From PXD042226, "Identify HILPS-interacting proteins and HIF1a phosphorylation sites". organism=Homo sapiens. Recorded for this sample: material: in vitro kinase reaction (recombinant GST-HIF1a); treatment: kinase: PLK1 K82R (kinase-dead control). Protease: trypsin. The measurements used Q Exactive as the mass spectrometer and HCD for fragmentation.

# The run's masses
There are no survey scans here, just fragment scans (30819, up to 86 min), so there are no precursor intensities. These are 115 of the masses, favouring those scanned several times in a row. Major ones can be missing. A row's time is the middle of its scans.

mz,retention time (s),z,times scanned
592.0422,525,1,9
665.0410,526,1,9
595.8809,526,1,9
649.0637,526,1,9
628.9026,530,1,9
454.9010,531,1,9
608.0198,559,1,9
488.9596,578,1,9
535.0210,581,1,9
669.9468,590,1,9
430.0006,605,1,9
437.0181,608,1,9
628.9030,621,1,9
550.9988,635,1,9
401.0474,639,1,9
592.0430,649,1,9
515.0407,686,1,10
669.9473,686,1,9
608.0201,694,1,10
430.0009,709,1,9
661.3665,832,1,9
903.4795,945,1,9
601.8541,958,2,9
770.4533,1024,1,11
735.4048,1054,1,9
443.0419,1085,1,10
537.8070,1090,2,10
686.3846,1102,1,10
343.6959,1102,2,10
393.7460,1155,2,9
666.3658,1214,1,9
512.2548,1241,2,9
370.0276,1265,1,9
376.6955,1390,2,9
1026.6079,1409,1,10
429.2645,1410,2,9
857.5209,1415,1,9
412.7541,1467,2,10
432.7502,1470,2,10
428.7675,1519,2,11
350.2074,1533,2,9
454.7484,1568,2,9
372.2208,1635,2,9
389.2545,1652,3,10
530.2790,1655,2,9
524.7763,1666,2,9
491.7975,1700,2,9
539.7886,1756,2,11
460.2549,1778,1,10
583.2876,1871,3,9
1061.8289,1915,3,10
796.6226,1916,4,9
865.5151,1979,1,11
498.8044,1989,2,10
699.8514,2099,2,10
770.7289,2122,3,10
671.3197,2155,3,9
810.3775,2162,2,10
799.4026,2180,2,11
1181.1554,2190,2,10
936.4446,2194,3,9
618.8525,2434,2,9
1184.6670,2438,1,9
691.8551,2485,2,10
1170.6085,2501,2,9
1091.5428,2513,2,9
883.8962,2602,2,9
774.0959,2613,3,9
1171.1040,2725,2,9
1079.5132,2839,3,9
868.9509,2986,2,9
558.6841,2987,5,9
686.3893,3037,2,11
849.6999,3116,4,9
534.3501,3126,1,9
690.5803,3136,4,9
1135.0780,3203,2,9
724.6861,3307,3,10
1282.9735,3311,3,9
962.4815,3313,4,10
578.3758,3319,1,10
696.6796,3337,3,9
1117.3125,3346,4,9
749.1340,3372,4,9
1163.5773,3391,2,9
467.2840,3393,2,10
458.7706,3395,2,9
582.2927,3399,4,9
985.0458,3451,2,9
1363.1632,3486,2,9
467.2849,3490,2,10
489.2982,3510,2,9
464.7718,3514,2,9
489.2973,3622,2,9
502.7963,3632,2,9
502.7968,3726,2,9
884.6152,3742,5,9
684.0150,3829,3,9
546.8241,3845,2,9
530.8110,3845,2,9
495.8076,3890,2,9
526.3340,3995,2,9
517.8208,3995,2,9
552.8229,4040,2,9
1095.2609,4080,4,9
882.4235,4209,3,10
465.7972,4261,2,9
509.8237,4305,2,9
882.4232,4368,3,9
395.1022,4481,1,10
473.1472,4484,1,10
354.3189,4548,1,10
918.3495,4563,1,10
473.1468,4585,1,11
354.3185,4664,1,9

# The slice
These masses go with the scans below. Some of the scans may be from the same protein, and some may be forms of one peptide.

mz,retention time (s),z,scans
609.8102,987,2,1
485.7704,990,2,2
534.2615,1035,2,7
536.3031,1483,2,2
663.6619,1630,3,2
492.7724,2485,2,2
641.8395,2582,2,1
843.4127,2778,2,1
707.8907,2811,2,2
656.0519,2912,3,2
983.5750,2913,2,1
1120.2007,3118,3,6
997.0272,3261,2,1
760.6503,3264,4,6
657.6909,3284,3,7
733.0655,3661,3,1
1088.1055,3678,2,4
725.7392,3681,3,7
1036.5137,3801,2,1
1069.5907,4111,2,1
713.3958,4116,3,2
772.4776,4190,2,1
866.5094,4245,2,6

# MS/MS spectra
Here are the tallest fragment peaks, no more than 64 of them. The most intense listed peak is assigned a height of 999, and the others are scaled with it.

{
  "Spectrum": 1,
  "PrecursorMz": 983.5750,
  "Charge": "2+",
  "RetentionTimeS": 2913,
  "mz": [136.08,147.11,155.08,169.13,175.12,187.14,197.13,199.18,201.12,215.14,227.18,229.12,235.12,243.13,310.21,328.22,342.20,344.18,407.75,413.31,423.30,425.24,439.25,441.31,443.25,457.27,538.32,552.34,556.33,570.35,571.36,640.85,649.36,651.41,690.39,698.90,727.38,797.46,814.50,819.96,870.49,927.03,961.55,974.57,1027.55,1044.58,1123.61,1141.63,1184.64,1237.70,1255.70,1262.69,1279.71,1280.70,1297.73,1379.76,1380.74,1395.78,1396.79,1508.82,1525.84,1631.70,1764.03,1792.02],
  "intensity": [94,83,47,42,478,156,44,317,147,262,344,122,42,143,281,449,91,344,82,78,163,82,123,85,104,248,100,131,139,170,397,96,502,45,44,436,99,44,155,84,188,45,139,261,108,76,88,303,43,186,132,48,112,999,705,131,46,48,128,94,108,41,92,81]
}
Candidate: LLTLEVPGVTESRPSVLR (confidence 0.99)
Marked peaks:
- y12-17, 1280.70
- y12, 1297.73
- y12^2+, 649.36
- y1, 175.12
- b3, 328.22
- y13^2+, 698.90
- y5, 571.36
- b2, 227.18
- internal TLE, 344.18
- a2, 199.18
- b3-18, 310.21
- internal LT, 215.14
- precursor-18^2+, 974.57
- internal LTLE, 457.27
- y16^2+, 870.49
- b5, 570.35
- b4-18, 423.30
- internal LT-28, 187.14
- y7, 814.50
- internal VT, 201.12
- internal LE, 243.13
- y13-17, 1379.76
- b5-18, 552.34
- y13, 1396.79
- internal LEVP, 439.25
- internal EV, 229.12
- y12-18, 1279.71
- y9-17, 1027.55
- y14, 1525.84
- internal TLEV, 443.25
- y12-17^2+, 640.85
- y14-17, 1508.82
- a17, 1764.03
- internal LEV, 342.20
- b4, 441.31
- y15^2+, 819.96
- b17, 1792.02
- a4, 413.31
- y9, 1044.58
- b13, 1395.78
- internal PG, 155.08
- b6-18, 651.41
- y17^2+, 927.03
- internal VP, 197.13
- y7-17, 797.46
- y13-17^2+, 690.39
- internal VP-28, 169.13

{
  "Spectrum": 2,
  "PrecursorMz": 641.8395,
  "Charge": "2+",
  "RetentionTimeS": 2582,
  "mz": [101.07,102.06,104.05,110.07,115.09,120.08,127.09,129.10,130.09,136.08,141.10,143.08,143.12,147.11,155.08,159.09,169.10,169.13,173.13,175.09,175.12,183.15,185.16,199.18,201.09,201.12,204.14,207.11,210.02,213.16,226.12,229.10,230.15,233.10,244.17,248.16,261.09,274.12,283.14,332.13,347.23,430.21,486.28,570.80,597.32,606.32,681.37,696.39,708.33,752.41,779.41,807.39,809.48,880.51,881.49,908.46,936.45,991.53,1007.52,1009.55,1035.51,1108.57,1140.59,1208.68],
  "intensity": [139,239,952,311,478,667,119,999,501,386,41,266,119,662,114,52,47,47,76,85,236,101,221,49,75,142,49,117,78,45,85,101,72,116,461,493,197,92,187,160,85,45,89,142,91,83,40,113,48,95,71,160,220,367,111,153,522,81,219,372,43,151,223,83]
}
Candidate: unidentified

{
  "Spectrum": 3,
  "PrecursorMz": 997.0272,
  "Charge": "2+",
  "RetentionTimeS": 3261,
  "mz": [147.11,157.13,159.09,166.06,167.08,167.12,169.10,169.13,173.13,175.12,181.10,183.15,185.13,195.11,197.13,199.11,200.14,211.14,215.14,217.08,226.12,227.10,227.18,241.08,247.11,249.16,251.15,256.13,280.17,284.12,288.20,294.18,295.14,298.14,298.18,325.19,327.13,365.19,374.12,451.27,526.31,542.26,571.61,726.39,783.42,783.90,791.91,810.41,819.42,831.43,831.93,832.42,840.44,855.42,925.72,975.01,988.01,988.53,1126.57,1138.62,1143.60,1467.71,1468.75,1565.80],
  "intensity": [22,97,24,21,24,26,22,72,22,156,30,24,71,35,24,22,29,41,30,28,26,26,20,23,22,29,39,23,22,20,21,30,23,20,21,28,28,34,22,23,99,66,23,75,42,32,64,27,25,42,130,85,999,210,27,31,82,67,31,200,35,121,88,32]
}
Candidate: no confident match

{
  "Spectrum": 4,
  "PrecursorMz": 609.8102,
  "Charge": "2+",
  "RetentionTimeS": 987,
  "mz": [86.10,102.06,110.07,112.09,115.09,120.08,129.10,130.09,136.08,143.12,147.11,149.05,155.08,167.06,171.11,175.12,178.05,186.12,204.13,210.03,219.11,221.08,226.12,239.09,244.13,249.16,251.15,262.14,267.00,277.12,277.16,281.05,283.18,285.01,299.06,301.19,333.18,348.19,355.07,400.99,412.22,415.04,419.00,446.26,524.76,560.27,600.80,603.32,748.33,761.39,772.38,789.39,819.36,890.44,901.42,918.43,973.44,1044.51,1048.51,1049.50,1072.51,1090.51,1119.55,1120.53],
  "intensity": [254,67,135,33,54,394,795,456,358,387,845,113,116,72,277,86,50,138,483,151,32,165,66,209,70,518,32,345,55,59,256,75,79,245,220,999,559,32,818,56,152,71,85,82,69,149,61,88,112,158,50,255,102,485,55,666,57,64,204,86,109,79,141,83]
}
Candidate: VAFERGEEPGK (confidence 0.99)
Marked peaks:
- y3, 301.19
- y1, 147.11
- y1-18, 129.10
- b8, 918.43
- a8, 890.44
- y2, 204.13
- y1-17, 130.09
- immonium F, 120.08
- a2, 143.12
- b2, 171.11
- b7, 789.39
- y9, 1048.51
- a7, 761.39
- y4-18, 412.22
- y10^2+, 560.27
- y2-18, 186.12
- internal PG, 155.08
- b10, 1072.51
- b5, 603.32
- y3-18, 283.18
- y9^2+, 524.76
- immonium E, 102.06
- a10, 1044.51
- precursor-18^2+, 600.80
- internal FE, 277.12
- immonium R-17, 112.09
- internal AF, 219.11

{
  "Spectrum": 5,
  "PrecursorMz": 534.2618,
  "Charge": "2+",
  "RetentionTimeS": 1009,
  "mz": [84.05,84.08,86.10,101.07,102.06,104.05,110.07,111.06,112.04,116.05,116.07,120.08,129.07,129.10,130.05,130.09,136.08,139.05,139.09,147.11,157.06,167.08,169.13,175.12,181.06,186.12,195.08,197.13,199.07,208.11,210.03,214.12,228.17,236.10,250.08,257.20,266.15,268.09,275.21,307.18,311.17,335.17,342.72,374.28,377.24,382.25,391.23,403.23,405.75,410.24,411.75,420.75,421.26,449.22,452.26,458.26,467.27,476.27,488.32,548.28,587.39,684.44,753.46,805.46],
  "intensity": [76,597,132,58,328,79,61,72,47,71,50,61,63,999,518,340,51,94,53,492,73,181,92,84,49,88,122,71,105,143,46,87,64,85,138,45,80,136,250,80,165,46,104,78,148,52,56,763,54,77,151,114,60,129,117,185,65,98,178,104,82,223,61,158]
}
Candidate: no confident match

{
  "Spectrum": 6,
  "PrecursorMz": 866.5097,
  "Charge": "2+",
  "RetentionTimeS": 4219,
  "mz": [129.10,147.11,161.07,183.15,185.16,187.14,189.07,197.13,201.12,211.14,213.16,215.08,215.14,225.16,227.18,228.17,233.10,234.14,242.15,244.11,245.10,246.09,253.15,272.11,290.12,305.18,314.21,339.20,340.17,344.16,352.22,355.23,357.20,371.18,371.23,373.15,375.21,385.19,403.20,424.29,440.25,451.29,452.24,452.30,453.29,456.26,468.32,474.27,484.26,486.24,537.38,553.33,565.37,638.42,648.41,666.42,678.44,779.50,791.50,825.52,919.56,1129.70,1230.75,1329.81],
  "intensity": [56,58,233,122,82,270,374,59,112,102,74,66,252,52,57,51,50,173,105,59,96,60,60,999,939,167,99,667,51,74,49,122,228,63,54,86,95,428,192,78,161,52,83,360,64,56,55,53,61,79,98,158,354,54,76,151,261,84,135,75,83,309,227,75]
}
Candidate: GMTLVTPLQLLLFASK (confidence 0.99)
Marked peaks:
- b3-18, 272.11
- b3, 290.12
- internal PLQ, 339.20
- b4-18, 385.19
- b2, 189.07
- internal PLQLL, 565.37
- y10, 1129.70
- internal TL-28, 187.14
- internal TL, 215.14
- a2, 161.07
- y11, 1230.75
- b4, 403.20
- y2, 234.14
- y3, 305.18
- internal TPLQ, 440.25
- y7, 791.50
- internal LQL, 355.23
- internal PL-28, 183.15
- internal VT, 201.12
- internal LQ, 242.15
- internal PL, 211.14
- internal TLV, 314.21
- a4, 375.21
- y8, 919.56
- internal LV-28, 185.16
- y12, 1329.81
- internal LV, 213.16
- internal MT-18, 215.08
- b5-18, 484.26
- internal TL-18, 197.13
- y1, 147.11
- internal LL, 227.18
- y1-18, 129.10
- internal LQLL, 468.32
- internal MT, 233.10

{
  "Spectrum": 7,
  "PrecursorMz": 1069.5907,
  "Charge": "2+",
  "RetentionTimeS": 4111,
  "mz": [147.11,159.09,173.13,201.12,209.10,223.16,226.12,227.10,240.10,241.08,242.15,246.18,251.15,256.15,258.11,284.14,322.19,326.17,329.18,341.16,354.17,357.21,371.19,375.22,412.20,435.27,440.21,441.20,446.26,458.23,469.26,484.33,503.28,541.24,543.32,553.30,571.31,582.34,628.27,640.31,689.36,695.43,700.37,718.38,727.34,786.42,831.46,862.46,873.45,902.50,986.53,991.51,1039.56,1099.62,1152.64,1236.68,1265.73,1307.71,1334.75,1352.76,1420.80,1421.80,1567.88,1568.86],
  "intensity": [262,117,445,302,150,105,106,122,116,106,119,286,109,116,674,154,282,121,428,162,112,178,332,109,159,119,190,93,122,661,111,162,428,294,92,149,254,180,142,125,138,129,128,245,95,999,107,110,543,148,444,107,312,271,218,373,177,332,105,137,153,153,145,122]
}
Candidate: SLQELFLAHILSPWGAEVK (confidence 0.99)
Marked peaks:
- y7, 786.42
- internal QE, 258.11
- b4, 458.23
- y8, 873.45
- a2, 173.13
- y9, 986.53
- y5, 503.28
- b3, 329.18
- y11, 1236.68
- y12, 1307.71
- internal LQE, 371.19
- b9, 1039.56
- b2, 201.12
- internal PWGAE, 541.24
- y2, 246.18
- internal LAH, 322.19
- y10, 1099.62
- y1, 147.11
- b5, 571.31
- b6, 718.38
- b10, 1152.64
- b4-18, 440.21
- y3-18, 357.21
- b11, 1265.73
- internal PWG, 341.16
- internal PWGA, 412.20
- internal PW, 284.14
- y13, 1420.80
- y13 isotope, 1421.80
- internal AH, 209.10
- b5-18, 553.30
- b8, 902.50
- y6, 689.36
- b12, 1352.76
- b6-18, 700.37
- y4, 446.26
- internal LAHI, 435.27
- internal LQ, 242.15
- immonium W, 159.09
- internal PW-28, 256.15
- internal QE-18, 240.10
- internal FLAH, 469.26
- internal HI, 251.15
- y3, 375.22
- b7, 831.46
- b12-18, 1334.75
- internal HI-28, 223.16

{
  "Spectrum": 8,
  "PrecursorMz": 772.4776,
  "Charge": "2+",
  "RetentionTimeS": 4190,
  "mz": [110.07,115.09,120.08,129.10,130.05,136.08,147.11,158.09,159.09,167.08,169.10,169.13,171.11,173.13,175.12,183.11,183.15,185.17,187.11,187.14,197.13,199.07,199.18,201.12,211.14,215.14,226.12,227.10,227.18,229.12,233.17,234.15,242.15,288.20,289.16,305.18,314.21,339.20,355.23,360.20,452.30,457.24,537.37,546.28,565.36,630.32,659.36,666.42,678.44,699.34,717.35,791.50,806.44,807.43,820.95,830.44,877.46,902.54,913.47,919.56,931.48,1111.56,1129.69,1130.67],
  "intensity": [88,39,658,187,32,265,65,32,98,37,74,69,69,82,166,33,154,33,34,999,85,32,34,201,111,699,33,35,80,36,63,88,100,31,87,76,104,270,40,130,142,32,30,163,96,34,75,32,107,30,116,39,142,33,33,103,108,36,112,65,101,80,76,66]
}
Relative to scan 6, this peptide measures about 188.06 Da lighter. Recurring here: that scan's y1, y2, y3, y7, y8 and y10. Moved by the same mass: that scan's b4 to 215.14 (b2 here).
Candidate: TLVTPLQLLLFASK (confidence 0.99)
Marked peaks:
- a2, 187.14
- b2, 215.14
- immonium F, 120.08
- internal PLQ, 339.20
- internal VT, 201.12
- y1-18, 129.10
- internal PL-28, 183.15
- internal PL, 211.14
- b3, 314.21
- internal LQ, 242.15
- y10^2+, 565.36
- y2, 234.15
- b2-18, 197.13
- internal VT-28, 173.13
- internal LL, 227.18
- y10, 1129.69
- y3, 305.18
- y8, 919.56
- y1, 147.11
- internal LQL, 355.23
- y7, 791.50
- y8-17, 902.54
- internal LL-28, 199.18
- internal VT-18, 183.11

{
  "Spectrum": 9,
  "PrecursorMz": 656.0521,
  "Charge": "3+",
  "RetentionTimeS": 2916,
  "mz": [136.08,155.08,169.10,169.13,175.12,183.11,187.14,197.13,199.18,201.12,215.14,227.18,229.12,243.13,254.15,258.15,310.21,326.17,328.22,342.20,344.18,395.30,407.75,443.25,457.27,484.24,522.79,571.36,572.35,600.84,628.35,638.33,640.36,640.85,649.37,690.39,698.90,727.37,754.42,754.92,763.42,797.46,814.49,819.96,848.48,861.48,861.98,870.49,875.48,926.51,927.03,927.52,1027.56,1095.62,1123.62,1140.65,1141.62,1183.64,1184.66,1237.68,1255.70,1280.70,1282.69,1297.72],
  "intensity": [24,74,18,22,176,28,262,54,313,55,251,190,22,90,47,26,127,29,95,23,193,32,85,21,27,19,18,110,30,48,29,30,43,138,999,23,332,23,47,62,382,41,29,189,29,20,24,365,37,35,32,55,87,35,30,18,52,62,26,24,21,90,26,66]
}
Same neutral mass as scan 1, in a different charge state and at about the same time. Recurring here: scan 1's y5, y7, y12, y12^2+, y13^2+, y15^2+, y16^2+ and y17^2+.
Candidate: LLTLEVPGVTESRPSVLR (confidence 0.99)
Marked peaks:
- y12^2+, 649.37
- y14^2+, 763.42
- y16^2+, 870.49
- y13^2+, 698.90
- a2, 199.18
- internal LT-28, 187.14
- internal LT, 215.14
- internal TLE, 344.18
- b2, 227.18
- y15^2+, 819.96
- y1, 175.12
- y12-17^2+, 640.85
- b3-18, 310.21
- y5, 571.36
- b3, 328.22
- y12-17, 1280.70
- internal LE, 243.13
- y9-17, 1027.56
- y7^2+, 407.75
- internal PG, 155.08
- y12, 1297.72
- y14-18^2+ isotope, 754.92
- y11-17, 1183.64
- internal VT, 201.12
- internal VP, 197.13
- y11^2+, 600.84
- y14-18^2+, 754.42
- internal VPG, 254.15
- y12-18^2+, 640.36
- y7-17, 797.46
- y8-17, 926.51
- y17^2+, 927.03
- internal EVP, 326.17
- y7, 814.49
- internal VT-18, 183.11
- internal LTLE, 457.27
- internal GVT, 258.15
- y16-17^2+, 861.98
- y13-17^2+, 690.39
- internal LEV, 342.20
- internal EV, 229.12
- internal VP-28, 169.13
- internal TLEV, 443.25
- y16-18^2+, 861.48
- internal PGVTE, 484.24
- y9^2+, 522.79

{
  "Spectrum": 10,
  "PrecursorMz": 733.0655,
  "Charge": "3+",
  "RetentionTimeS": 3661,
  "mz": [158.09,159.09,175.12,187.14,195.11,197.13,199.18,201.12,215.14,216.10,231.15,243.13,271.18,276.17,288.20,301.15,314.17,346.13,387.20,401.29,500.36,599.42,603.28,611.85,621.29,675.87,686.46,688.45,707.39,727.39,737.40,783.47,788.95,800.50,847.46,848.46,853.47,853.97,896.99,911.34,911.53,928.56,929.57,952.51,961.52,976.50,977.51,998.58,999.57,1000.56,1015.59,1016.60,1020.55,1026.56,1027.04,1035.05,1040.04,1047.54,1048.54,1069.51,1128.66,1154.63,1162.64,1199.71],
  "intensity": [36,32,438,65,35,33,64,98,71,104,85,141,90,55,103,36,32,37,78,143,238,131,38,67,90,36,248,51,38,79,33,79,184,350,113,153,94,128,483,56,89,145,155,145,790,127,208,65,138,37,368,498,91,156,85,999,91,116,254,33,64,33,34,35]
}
Candidate: KFESEILEAISQNSVVIIR + a sodium ion in place of a proton (+21.982 Da) (site open) (confidence 0.90)
Marked peaks:
- y18^2+, 1035.05
- y17^2+, 961.52
- y16^2+, 896.99
- y1, 175.12
- y9, 1015.59
- y7, 800.50
- y6, 686.46
- y4, 500.36
- y14^2+, 788.95
- y8 isotope, 929.57
- y17-18^2+, 952.51
- y8, 928.56
- y3, 401.29
- internal EI, 243.13
- y5, 599.42
- y15^2+ isotope, 853.97
- b7, 847.46
- internal SQ, 216.10
- y2, 288.20
- internal IS, 201.12
- y15^2+, 853.47
- b5, 621.29
- y2-17, 271.18
- y8-17, 911.53
- y7-17, 783.47
- precursor-17^3+, 727.39
- b3-18, 387.20
- internal EI-28, 215.14
- y10, 1128.66
- b2, 276.17
- b5-18, 603.28
- internal ESE, 346.13
- y1-17, 158.09
- internal NSV, 301.15
- y12^2+, 675.87
- y11, 1199.71
- b9, 1069.51

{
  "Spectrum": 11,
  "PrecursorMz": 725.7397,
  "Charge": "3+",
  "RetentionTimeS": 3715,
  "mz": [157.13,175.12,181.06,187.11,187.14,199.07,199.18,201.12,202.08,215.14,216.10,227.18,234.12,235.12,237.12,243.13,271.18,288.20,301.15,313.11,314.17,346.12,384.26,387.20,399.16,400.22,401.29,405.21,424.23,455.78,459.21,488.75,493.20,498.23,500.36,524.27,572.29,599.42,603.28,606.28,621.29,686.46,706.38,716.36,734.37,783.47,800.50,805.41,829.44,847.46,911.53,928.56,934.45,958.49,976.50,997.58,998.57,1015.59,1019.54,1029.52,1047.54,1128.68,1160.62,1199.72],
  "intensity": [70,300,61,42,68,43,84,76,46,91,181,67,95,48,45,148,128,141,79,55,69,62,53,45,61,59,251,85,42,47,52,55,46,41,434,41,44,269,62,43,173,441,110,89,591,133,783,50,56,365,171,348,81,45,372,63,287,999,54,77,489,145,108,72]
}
Against scan 10, the neutral mass is about 21.98 Da lighter. The peaks in common include scan 10's y4, y5, y6, y7, y8, y9, y10 and y11. Moved by the same mass: that scan's b9 to 1047.54.
Candidate: KFESEILEAISQNSVVIIR (confidence 0.99)
Marked peaks:
- y9, 1015.59
- y7, 800.50
- b6, 734.37
- b9, 1047.54
- y6, 686.46
- y4, 500.36
- b8, 976.50
- b7, 847.46
- y8, 928.56
- y1, 175.12
- y9-17, 998.57
- y5, 599.42
- y3, 401.29
- internal SQ, 216.10
- b5, 621.29
- y8-17, 911.53
- internal EI, 243.13
- y10, 1128.68
- y2, 288.20
- y7-17, 783.47
- y2-17, 271.18
- a6, 706.38
- b10, 1160.62
- internal EI-28, 215.14
- b6-18, 716.36
- b3, 405.21
- internal IL-28, 199.18
- internal NSV, 301.15
- b9-18, 1029.52
- internal IS, 201.12
- y11, 1199.72
- internal LEA, 314.17
- internal IL, 227.18
- y9-18, 997.58
- internal ESE, 346.12
- b5-18, 603.28
- internal AISQ, 400.22
- b7-18, 829.44
- b8^2+, 488.75
- a9, 1019.54
- y3-17, 384.26
- internal ESEI, 459.21
- y8-18^2+, 455.78
- internal NS, 202.08
- internal FESE, 493.20
- b8-18, 958.49
- b3-18, 387.20
- b7^2+, 424.23
- internal SV, 187.11
- b9^2+, 524.27

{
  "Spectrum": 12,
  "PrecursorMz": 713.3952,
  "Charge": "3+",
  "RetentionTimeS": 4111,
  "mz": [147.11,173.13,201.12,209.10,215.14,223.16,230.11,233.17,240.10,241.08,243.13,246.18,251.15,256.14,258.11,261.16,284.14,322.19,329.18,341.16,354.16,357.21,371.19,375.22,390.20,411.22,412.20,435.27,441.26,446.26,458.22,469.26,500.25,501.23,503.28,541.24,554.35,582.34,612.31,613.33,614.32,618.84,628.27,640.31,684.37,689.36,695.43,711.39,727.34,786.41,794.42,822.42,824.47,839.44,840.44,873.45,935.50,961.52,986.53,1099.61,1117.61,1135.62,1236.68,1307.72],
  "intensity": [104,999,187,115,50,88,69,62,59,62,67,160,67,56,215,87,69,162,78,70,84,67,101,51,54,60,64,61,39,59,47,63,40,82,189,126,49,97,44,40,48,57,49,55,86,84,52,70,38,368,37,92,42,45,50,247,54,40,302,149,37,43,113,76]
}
Same neutral mass as scan 7, in a different charge state and at about the same time. Shared peaks include scan 7's y5, y6, y7, y8, y9, y10, y11 and y12.
Candidate: SLQELFLAHILSPWGAEVK (confidence 0.99)
Marked peaks:
- a2, 173.13
- y7, 786.41
- y9, 986.53
- y8, 873.45
- internal QE, 258.11
- y5, 503.28
- b2, 201.12
- internal LAH, 322.19
- y2, 246.18
- y10, 1099.61
- internal PWGAE, 541.24
- internal AH, 209.10
- y11, 1236.68
- y1, 147.11
- internal LQE, 371.19
- internal HI-28, 223.16
- internal LF, 261.16
- y6, 689.36
- b3, 329.18
- y12, 1307.72
- internal PWG, 341.16
- internal QE-28, 230.11
- internal PW, 284.14
- y3-18, 357.21
- internal EL, 243.13
- internal HI, 251.15
- internal PWGA, 412.20
- internal FLAH, 469.26
- internal LF-28, 233.17
- internal LAHI, 435.27
- y4, 446.26
- internal QE-18, 240.10
- y11^2+, 618.84
- internal PW-28, 256.14
- internal PWGAEV, 640.31
- internal ELF, 390.20
- y3, 375.22
- internal EL-28, 215.14
- b4, 458.22
- b10-17, 1135.62

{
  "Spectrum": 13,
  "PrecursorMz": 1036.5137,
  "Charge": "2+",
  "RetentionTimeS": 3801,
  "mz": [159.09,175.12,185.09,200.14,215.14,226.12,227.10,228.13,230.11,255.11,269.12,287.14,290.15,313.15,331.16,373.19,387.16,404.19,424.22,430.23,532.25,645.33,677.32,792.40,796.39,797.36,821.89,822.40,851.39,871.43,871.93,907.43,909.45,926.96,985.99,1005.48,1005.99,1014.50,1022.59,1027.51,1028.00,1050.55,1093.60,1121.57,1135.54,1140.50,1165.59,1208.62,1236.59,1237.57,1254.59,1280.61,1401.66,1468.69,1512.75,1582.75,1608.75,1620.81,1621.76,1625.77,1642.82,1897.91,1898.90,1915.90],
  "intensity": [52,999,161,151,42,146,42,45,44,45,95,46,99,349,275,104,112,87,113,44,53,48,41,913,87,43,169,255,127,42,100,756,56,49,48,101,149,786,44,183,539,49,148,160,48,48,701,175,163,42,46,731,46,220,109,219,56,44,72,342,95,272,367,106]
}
Candidate: no peptide assigned

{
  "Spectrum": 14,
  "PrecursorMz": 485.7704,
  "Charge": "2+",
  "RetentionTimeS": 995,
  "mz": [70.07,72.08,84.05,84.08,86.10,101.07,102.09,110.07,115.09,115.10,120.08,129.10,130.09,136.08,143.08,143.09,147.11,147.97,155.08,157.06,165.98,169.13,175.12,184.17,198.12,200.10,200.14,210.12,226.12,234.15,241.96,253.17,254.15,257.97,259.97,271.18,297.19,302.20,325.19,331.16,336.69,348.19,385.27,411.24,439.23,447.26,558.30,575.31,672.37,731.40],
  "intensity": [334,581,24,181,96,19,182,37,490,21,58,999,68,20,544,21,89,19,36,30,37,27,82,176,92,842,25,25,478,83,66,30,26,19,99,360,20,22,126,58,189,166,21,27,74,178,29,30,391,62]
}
Candidate: AAGVPQVNSK (confidence 0.99)
Marked peaks:
- y1-18, 129.10
- b3, 200.10
- immonium V, 72.08
- b2, 143.08
- a2, 115.09
- internal PQ, 226.12
- y6, 672.37
- immonium P, 70.07
- y6^2+, 336.69
- immonium K-17, 84.08
- y4, 447.26
- y3, 348.19
- internal VPQ, 325.19
- internal PQ-28, 198.12
- y1, 147.11
- y2, 234.15
- internal PQVN, 439.23
- y1-17, 130.09
- y3-17, 331.16
- y5, 575.31
- y5-17, 558.30
- internal GVP, 254.15
- immonium Q-17, 84.05
- immonium Q, 101.07

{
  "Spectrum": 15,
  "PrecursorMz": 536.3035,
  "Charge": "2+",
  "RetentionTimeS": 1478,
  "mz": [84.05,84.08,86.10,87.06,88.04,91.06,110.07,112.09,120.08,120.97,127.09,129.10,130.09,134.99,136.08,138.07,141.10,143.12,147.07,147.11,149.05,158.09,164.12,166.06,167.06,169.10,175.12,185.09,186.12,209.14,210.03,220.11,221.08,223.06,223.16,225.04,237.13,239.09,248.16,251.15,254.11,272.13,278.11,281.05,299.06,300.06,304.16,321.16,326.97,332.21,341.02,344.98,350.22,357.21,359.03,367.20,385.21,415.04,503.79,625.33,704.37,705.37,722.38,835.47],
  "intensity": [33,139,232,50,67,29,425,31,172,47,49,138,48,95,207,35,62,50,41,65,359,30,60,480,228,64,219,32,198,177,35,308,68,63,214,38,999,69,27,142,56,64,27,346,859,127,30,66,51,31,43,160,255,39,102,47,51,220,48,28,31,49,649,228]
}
Candidate: VHLPSSIYR (confidence 0.99)
Marked peaks:
- b2, 237.13
- y6, 722.38
- immonium H, 110.07
- b3, 350.22
- immonium L/I, 86.10
- y7, 835.47
- y1, 175.12
- immonium Y, 136.08
- a2, 209.14
- y2-17, 321.16
- internal PSS, 272.13
- internal PSS-18, 254.11
- internal LPSS, 385.21
- y6-18, 704.37
- immonium R-17, 112.09
- b3-18, 332.21
- y1-17, 158.09
- y5-18^2+, 304.16
- y5, 625.33

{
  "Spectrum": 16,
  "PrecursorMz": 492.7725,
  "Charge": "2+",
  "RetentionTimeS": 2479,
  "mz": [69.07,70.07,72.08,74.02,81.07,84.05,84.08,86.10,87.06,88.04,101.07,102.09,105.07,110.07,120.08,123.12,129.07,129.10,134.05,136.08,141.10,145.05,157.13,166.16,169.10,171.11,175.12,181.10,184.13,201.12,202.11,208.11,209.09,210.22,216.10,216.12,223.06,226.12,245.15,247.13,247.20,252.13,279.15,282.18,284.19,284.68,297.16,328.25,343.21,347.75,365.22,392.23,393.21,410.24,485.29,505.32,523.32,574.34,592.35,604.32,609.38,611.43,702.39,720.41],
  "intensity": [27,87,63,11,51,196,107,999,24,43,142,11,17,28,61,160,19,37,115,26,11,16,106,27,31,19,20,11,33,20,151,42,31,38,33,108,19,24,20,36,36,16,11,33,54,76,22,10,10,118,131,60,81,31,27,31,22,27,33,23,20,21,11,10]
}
Candidate: QPAIISQLD (confidence 0.99)
Marked peaks:
- immonium L/I, 86.10
- immonium Q-17, 84.05
- a1, 101.07
- y1, 134.05
- immonium P, 70.07
- b4-17, 393.21
- b4-18, 392.23
- immonium D, 88.04
- b2-18, 208.11
- y2, 247.13
- internal SQ, 216.10
- b6-18, 592.35
- internal PAI, 282.18
- b2-17, 209.09
- b4, 410.24
- internal PA, 169.10
- b5-18, 505.32
- b2, 226.12
- b3, 297.16
- b5, 523.32
- internal IS, 201.12
- b3-18, 279.15
- internal PA-28, 141.10
- b7-18, 720.41

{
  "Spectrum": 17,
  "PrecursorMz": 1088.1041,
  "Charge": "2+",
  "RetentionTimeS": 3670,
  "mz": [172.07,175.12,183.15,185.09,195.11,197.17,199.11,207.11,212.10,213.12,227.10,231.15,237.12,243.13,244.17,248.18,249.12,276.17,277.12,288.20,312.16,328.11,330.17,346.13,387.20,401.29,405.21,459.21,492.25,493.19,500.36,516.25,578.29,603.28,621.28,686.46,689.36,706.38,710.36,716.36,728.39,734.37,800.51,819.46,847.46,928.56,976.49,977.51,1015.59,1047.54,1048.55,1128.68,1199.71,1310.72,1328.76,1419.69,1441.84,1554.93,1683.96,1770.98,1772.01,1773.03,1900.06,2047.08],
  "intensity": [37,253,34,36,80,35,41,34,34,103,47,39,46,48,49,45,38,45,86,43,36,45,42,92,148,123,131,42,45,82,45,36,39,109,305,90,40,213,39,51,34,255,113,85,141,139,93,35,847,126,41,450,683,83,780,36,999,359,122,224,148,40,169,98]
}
The same neutral mass as scan 11, in a different charge state. Shared peaks include scan 11's y3, y4, y6, y7, y8, y9, y10 and y11.
Candidate: KFESEILEAISQNSVVIIR (confidence 0.98)
Marked peaks:
- y13, 1441.84
- y9, 1015.59
- y12, 1328.76
- y11, 1199.71
- y10, 1128.68
- y14, 1554.93
- b5, 621.28
- b6, 734.37
- y1, 175.12
- y16, 1770.98
- a6, 706.38
- y17, 1900.06
- b3-18, 387.20
- b7, 847.46
- y8, 928.56
- b3, 405.21
- b9, 1047.54
- y3, 401.29
- y15, 1683.96
- y7, 800.51
- b5-18, 603.28
- b8, 976.49
- internal ESE, 346.13
- y6, 686.46
- internal FE, 277.12
- a7, 819.46
- internal FESE, 493.19
- b6-18, 716.36
- internal EI, 243.13
- y4, 500.36
- b2, 276.17
- b4, 492.25
- a2, 248.18
- internal ESE-18, 328.11
- y2, 288.20
- internal ESEI, 459.21
- internal SEI, 330.17
- internal FE-28, 249.12
- internal SEI-18, 312.16

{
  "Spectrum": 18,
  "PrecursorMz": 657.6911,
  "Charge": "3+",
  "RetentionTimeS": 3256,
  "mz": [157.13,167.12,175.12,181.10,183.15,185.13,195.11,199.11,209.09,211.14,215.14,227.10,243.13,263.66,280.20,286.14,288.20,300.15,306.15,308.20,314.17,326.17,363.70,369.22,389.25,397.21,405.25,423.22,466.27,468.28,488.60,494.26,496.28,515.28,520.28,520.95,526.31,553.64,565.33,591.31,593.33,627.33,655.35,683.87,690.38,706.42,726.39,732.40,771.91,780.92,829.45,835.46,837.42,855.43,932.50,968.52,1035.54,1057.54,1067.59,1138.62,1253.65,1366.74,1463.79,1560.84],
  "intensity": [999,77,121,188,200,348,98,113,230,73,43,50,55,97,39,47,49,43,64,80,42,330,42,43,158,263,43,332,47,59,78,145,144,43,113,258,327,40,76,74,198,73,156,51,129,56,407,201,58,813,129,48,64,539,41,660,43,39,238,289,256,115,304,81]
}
Candidate: AIEPPPLDAVIEAEHTLR (confidence 0.99)
Marked peaks:
- a2, 157.13
- y14^2+, 780.92
- y8, 968.52
- y7, 855.43
- y6, 726.39
- b2, 185.13
- internal PPLD, 423.22
- internal PLD, 326.17
- y4, 526.31
- y13, 1463.79
- y10, 1138.62
- internal PLDA, 397.21
- y11, 1253.65
- y9, 1067.59
- internal EP-18, 209.09
- y13^2+, 732.40
- internal PL-28, 183.15
- internal PPLDAV, 593.33
- y3, 389.25
- y5, 655.35
- internal PPLDA, 494.26
- internal PLDAV, 496.28
- y15^2+, 829.45
- y1, 175.12
- y12, 1366.74
- internal EP-28, 199.11
- internal PPPLD, 520.28
- internal PP, 195.11
- y4^2+, 263.66
- y14, 1560.84
- internal PPL, 308.20
- b2-18, 167.12
- internal PPPLDA, 591.31
- internal PL, 211.14
- y11^2+, 627.33
- y7-18, 837.42
- y14-18^2+, 771.91
- internal IE, 243.13
- y12^2+, 683.87
- internal EP, 227.10
- y2, 288.20
- internal DAV, 286.14
- internal TL, 215.14
- internal LDA, 300.15
- y6^2+, 363.70
- b3, 314.17

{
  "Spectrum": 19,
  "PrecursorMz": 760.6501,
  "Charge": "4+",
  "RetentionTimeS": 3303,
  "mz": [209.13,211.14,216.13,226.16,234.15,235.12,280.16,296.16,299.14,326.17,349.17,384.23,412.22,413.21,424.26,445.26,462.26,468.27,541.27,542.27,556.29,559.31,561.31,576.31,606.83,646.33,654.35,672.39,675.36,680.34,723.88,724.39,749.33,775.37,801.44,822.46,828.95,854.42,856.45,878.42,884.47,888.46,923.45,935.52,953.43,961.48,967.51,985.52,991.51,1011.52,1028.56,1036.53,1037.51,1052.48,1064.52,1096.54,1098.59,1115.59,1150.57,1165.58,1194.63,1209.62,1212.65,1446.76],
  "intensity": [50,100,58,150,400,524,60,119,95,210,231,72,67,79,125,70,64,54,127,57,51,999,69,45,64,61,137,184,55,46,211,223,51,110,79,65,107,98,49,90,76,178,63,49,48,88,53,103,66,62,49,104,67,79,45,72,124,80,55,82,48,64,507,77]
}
Candidate: none found

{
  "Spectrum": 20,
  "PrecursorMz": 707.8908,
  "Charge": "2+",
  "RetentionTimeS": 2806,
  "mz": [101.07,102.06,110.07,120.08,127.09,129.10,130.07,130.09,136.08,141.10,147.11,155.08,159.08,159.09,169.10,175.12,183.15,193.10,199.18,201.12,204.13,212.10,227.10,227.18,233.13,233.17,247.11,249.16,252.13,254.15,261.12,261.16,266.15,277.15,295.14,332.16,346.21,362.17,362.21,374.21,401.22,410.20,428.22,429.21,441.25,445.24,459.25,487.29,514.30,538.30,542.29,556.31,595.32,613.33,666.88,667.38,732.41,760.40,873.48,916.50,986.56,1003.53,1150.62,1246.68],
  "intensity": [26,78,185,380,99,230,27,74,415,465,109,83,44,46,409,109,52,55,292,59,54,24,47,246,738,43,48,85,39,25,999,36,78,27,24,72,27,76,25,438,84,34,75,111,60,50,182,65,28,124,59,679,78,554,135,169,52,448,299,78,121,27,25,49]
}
Candidate: PAPYIIFGPPGTGK (confidence 0.99)
Marked peaks:
- internal PY, 261.12
- internal PY-28, 233.13
- y6, 556.31
- y7, 613.33
- a2, 141.10
- y8, 760.40
- internal PYI, 374.21
- immonium Y, 136.08
- b2, 169.10
- immonium F, 120.08
- y9, 873.48
- internal II-28, 199.18
- internal II, 227.18
- y1-18, 129.10
- y5, 459.25
- y6-18, 538.30
- y10, 986.56
- b4, 429.21
- y1, 147.11
- internal GP-28, 127.09
- internal YI-28, 249.16
- a4, 401.22
- internal GP, 155.08
- b3, 266.15
- y7-18, 595.32
- y1-17, 130.09
- internal APY, 332.16
- internal PYII, 487.29
- y5-18, 441.25
- b5, 542.29
- y2, 204.13
- internal APYI, 445.24
- y12, 1246.68
- internal GT, 159.08
- internal GPP, 252.13
- internal PPGTG, 410.20
- a5, 514.30
- internal YI, 277.15
- y4, 362.21

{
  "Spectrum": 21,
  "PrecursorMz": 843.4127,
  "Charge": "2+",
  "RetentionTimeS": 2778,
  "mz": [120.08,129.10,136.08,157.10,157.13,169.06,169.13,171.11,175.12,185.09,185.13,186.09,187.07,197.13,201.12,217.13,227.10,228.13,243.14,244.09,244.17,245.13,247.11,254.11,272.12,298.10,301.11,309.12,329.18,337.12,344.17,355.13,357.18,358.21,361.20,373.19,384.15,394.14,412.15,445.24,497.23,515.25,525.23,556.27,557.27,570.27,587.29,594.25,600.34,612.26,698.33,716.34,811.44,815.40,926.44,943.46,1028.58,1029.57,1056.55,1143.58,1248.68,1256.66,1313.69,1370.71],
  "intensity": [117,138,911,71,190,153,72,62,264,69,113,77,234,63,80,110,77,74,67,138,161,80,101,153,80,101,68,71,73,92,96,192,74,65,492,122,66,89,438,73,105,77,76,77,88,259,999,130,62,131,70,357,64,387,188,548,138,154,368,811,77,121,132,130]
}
Candidate: EGEGGLSLQVEPEWR (confidence 0.99)
Marked peaks:
- y4, 587.29
- y9, 1143.58
- y7, 943.46
- y2, 361.20
- b5-18, 412.15
- y6, 815.40
- y8, 1056.55
- y5, 716.34
- y1, 175.12
- y4-17, 570.27
- b2, 187.07
- b4-18, 355.13
- y7-17, 926.44
- b2-18, 169.06
- internal GEG, 244.09
- y11, 1313.69
- b7-18, 612.26
- y12, 1370.71
- y10, 1256.66
- b3-18, 298.10
- y2-17, 344.17
- internal LS, 201.12
- internal EP, 227.10
- b6-18, 525.23
- internal QV, 228.13
- internal SLQ, 329.18
- y5-18, 698.33
- internal GEGG, 301.11
- internal GL, 171.11

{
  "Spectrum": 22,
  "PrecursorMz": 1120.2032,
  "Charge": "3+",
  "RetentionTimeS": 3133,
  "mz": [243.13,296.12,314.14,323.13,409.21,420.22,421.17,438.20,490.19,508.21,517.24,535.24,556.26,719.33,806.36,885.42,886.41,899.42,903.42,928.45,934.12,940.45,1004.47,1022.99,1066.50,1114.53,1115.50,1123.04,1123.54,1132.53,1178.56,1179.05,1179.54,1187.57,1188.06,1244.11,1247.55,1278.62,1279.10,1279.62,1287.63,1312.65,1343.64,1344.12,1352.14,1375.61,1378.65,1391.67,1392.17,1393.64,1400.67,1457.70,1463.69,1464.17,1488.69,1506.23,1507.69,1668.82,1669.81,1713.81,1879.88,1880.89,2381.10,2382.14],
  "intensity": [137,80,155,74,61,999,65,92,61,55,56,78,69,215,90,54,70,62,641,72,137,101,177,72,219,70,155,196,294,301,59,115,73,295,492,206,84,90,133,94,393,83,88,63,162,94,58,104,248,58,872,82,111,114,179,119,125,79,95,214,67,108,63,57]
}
Candidate: not identified

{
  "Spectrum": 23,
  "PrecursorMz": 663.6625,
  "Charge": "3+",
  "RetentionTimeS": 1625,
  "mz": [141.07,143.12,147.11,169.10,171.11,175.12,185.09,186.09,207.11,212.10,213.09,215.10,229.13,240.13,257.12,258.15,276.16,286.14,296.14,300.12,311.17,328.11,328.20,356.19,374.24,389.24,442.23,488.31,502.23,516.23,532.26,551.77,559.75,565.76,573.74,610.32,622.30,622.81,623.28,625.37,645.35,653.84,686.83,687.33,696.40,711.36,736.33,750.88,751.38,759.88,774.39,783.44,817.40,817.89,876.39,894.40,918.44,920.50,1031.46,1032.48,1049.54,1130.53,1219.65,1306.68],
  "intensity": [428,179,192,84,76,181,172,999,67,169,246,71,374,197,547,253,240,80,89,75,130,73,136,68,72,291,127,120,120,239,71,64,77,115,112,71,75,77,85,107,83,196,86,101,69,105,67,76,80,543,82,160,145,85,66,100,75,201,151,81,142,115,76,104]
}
Candidate: GGAAVDPDSGLEHSAHVLEK (confidence 0.99)
Marked peaks:
- b3, 186.09
- b4, 257.12
- y14^2+, 759.88
- a4, 229.13
- y3, 389.24
- y2-18, 258.15
- internal DP, 213.09
- y2, 276.16
- y8, 920.50
- y12^2+, 653.84
- y1, 147.11
- internal AV-28, 143.12
- internal DP-28, 185.09
- y7, 783.44
- y15^2+, 817.40
- y9, 1049.54
- a5, 328.20
- y4, 488.31
- y5, 625.37
- y13^2+, 711.36
- y12, 1306.68
- internal HSA, 296.14
- internal AVD, 286.14
- y14-18^2+ isotope, 751.38
- y11, 1219.65
- internal AV, 171.11
- y14-18^2+, 750.88
- internal DPD, 328.11
- internal VD, 215.10
- y11^2+, 610.32
- y6, 696.40
- b5, 356.19

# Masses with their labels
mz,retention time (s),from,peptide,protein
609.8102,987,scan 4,VAFERGEEPGK,DHX9
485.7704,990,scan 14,AAGVPQVNSK,PPP1R9B
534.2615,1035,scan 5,unknown,-
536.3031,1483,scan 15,VHLPSSIYR,MOV10
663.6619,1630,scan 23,GGAAVDPDSGLEHSAHVLEK,PARP1
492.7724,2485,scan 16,QPAIISQLD,DHX9
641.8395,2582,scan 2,unknown,-
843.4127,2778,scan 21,EGEGGLSLQVEPEWR,MOV10
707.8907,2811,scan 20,PAPYIIFGPPGTGK,MOV10
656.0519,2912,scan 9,LLTLEVPGVTESRPSVLR,MOV10
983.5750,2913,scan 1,LLTLEVPGVTESRPSVLR,MOV10
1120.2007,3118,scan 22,unknown,-
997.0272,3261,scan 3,unknown,-
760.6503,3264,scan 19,unknown,-
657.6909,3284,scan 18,AIEPPPLDAVIEAEHTLR,DHX9
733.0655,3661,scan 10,KFESEILEAISQNSVVIIR + a sodium ion in place of a proton (+21.982 Da) (site open),DHX9
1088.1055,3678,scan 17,KFESEILEAISQNSVVIIR,DHX9
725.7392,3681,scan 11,KFESEILEAISQNSVVIIR,DHX9
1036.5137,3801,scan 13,unknown,-
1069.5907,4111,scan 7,SLQELFLAHILSPWGAEVK,PARP1
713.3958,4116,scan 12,SLQELFLAHILSPWGAEVK,PARP1
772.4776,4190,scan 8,TLVTPLQLLLFASK,DHX9
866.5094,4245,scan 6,GMTLVTPLQLLLFASK,DHX9

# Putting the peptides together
- Scans 1, 9, 15, 20 and 21: 4 peptides of Helicase MOV-10 (MOV10, Q9HCE1). These scans cover residues 376-393, 517-530, 569-577 and 986-1000 of its 1003 residues.
- Scans 4, 6, 8, 10, 11, 16, 17 and 18: 6 peptides of ATP-dependent RNA helicase A (DHX9, Q08211). These scans cover residues 392-410, 457-467, 820-837, 1058-1073 and 1117-1125 of its 1270 residues.
- Scans 7, 12 and 23: 2 peptides of Poly [ADP-ribose] polymerase 1 (PARP1, P09874). These scans cover residues 468-486 and 529-548 of its 1014 residues.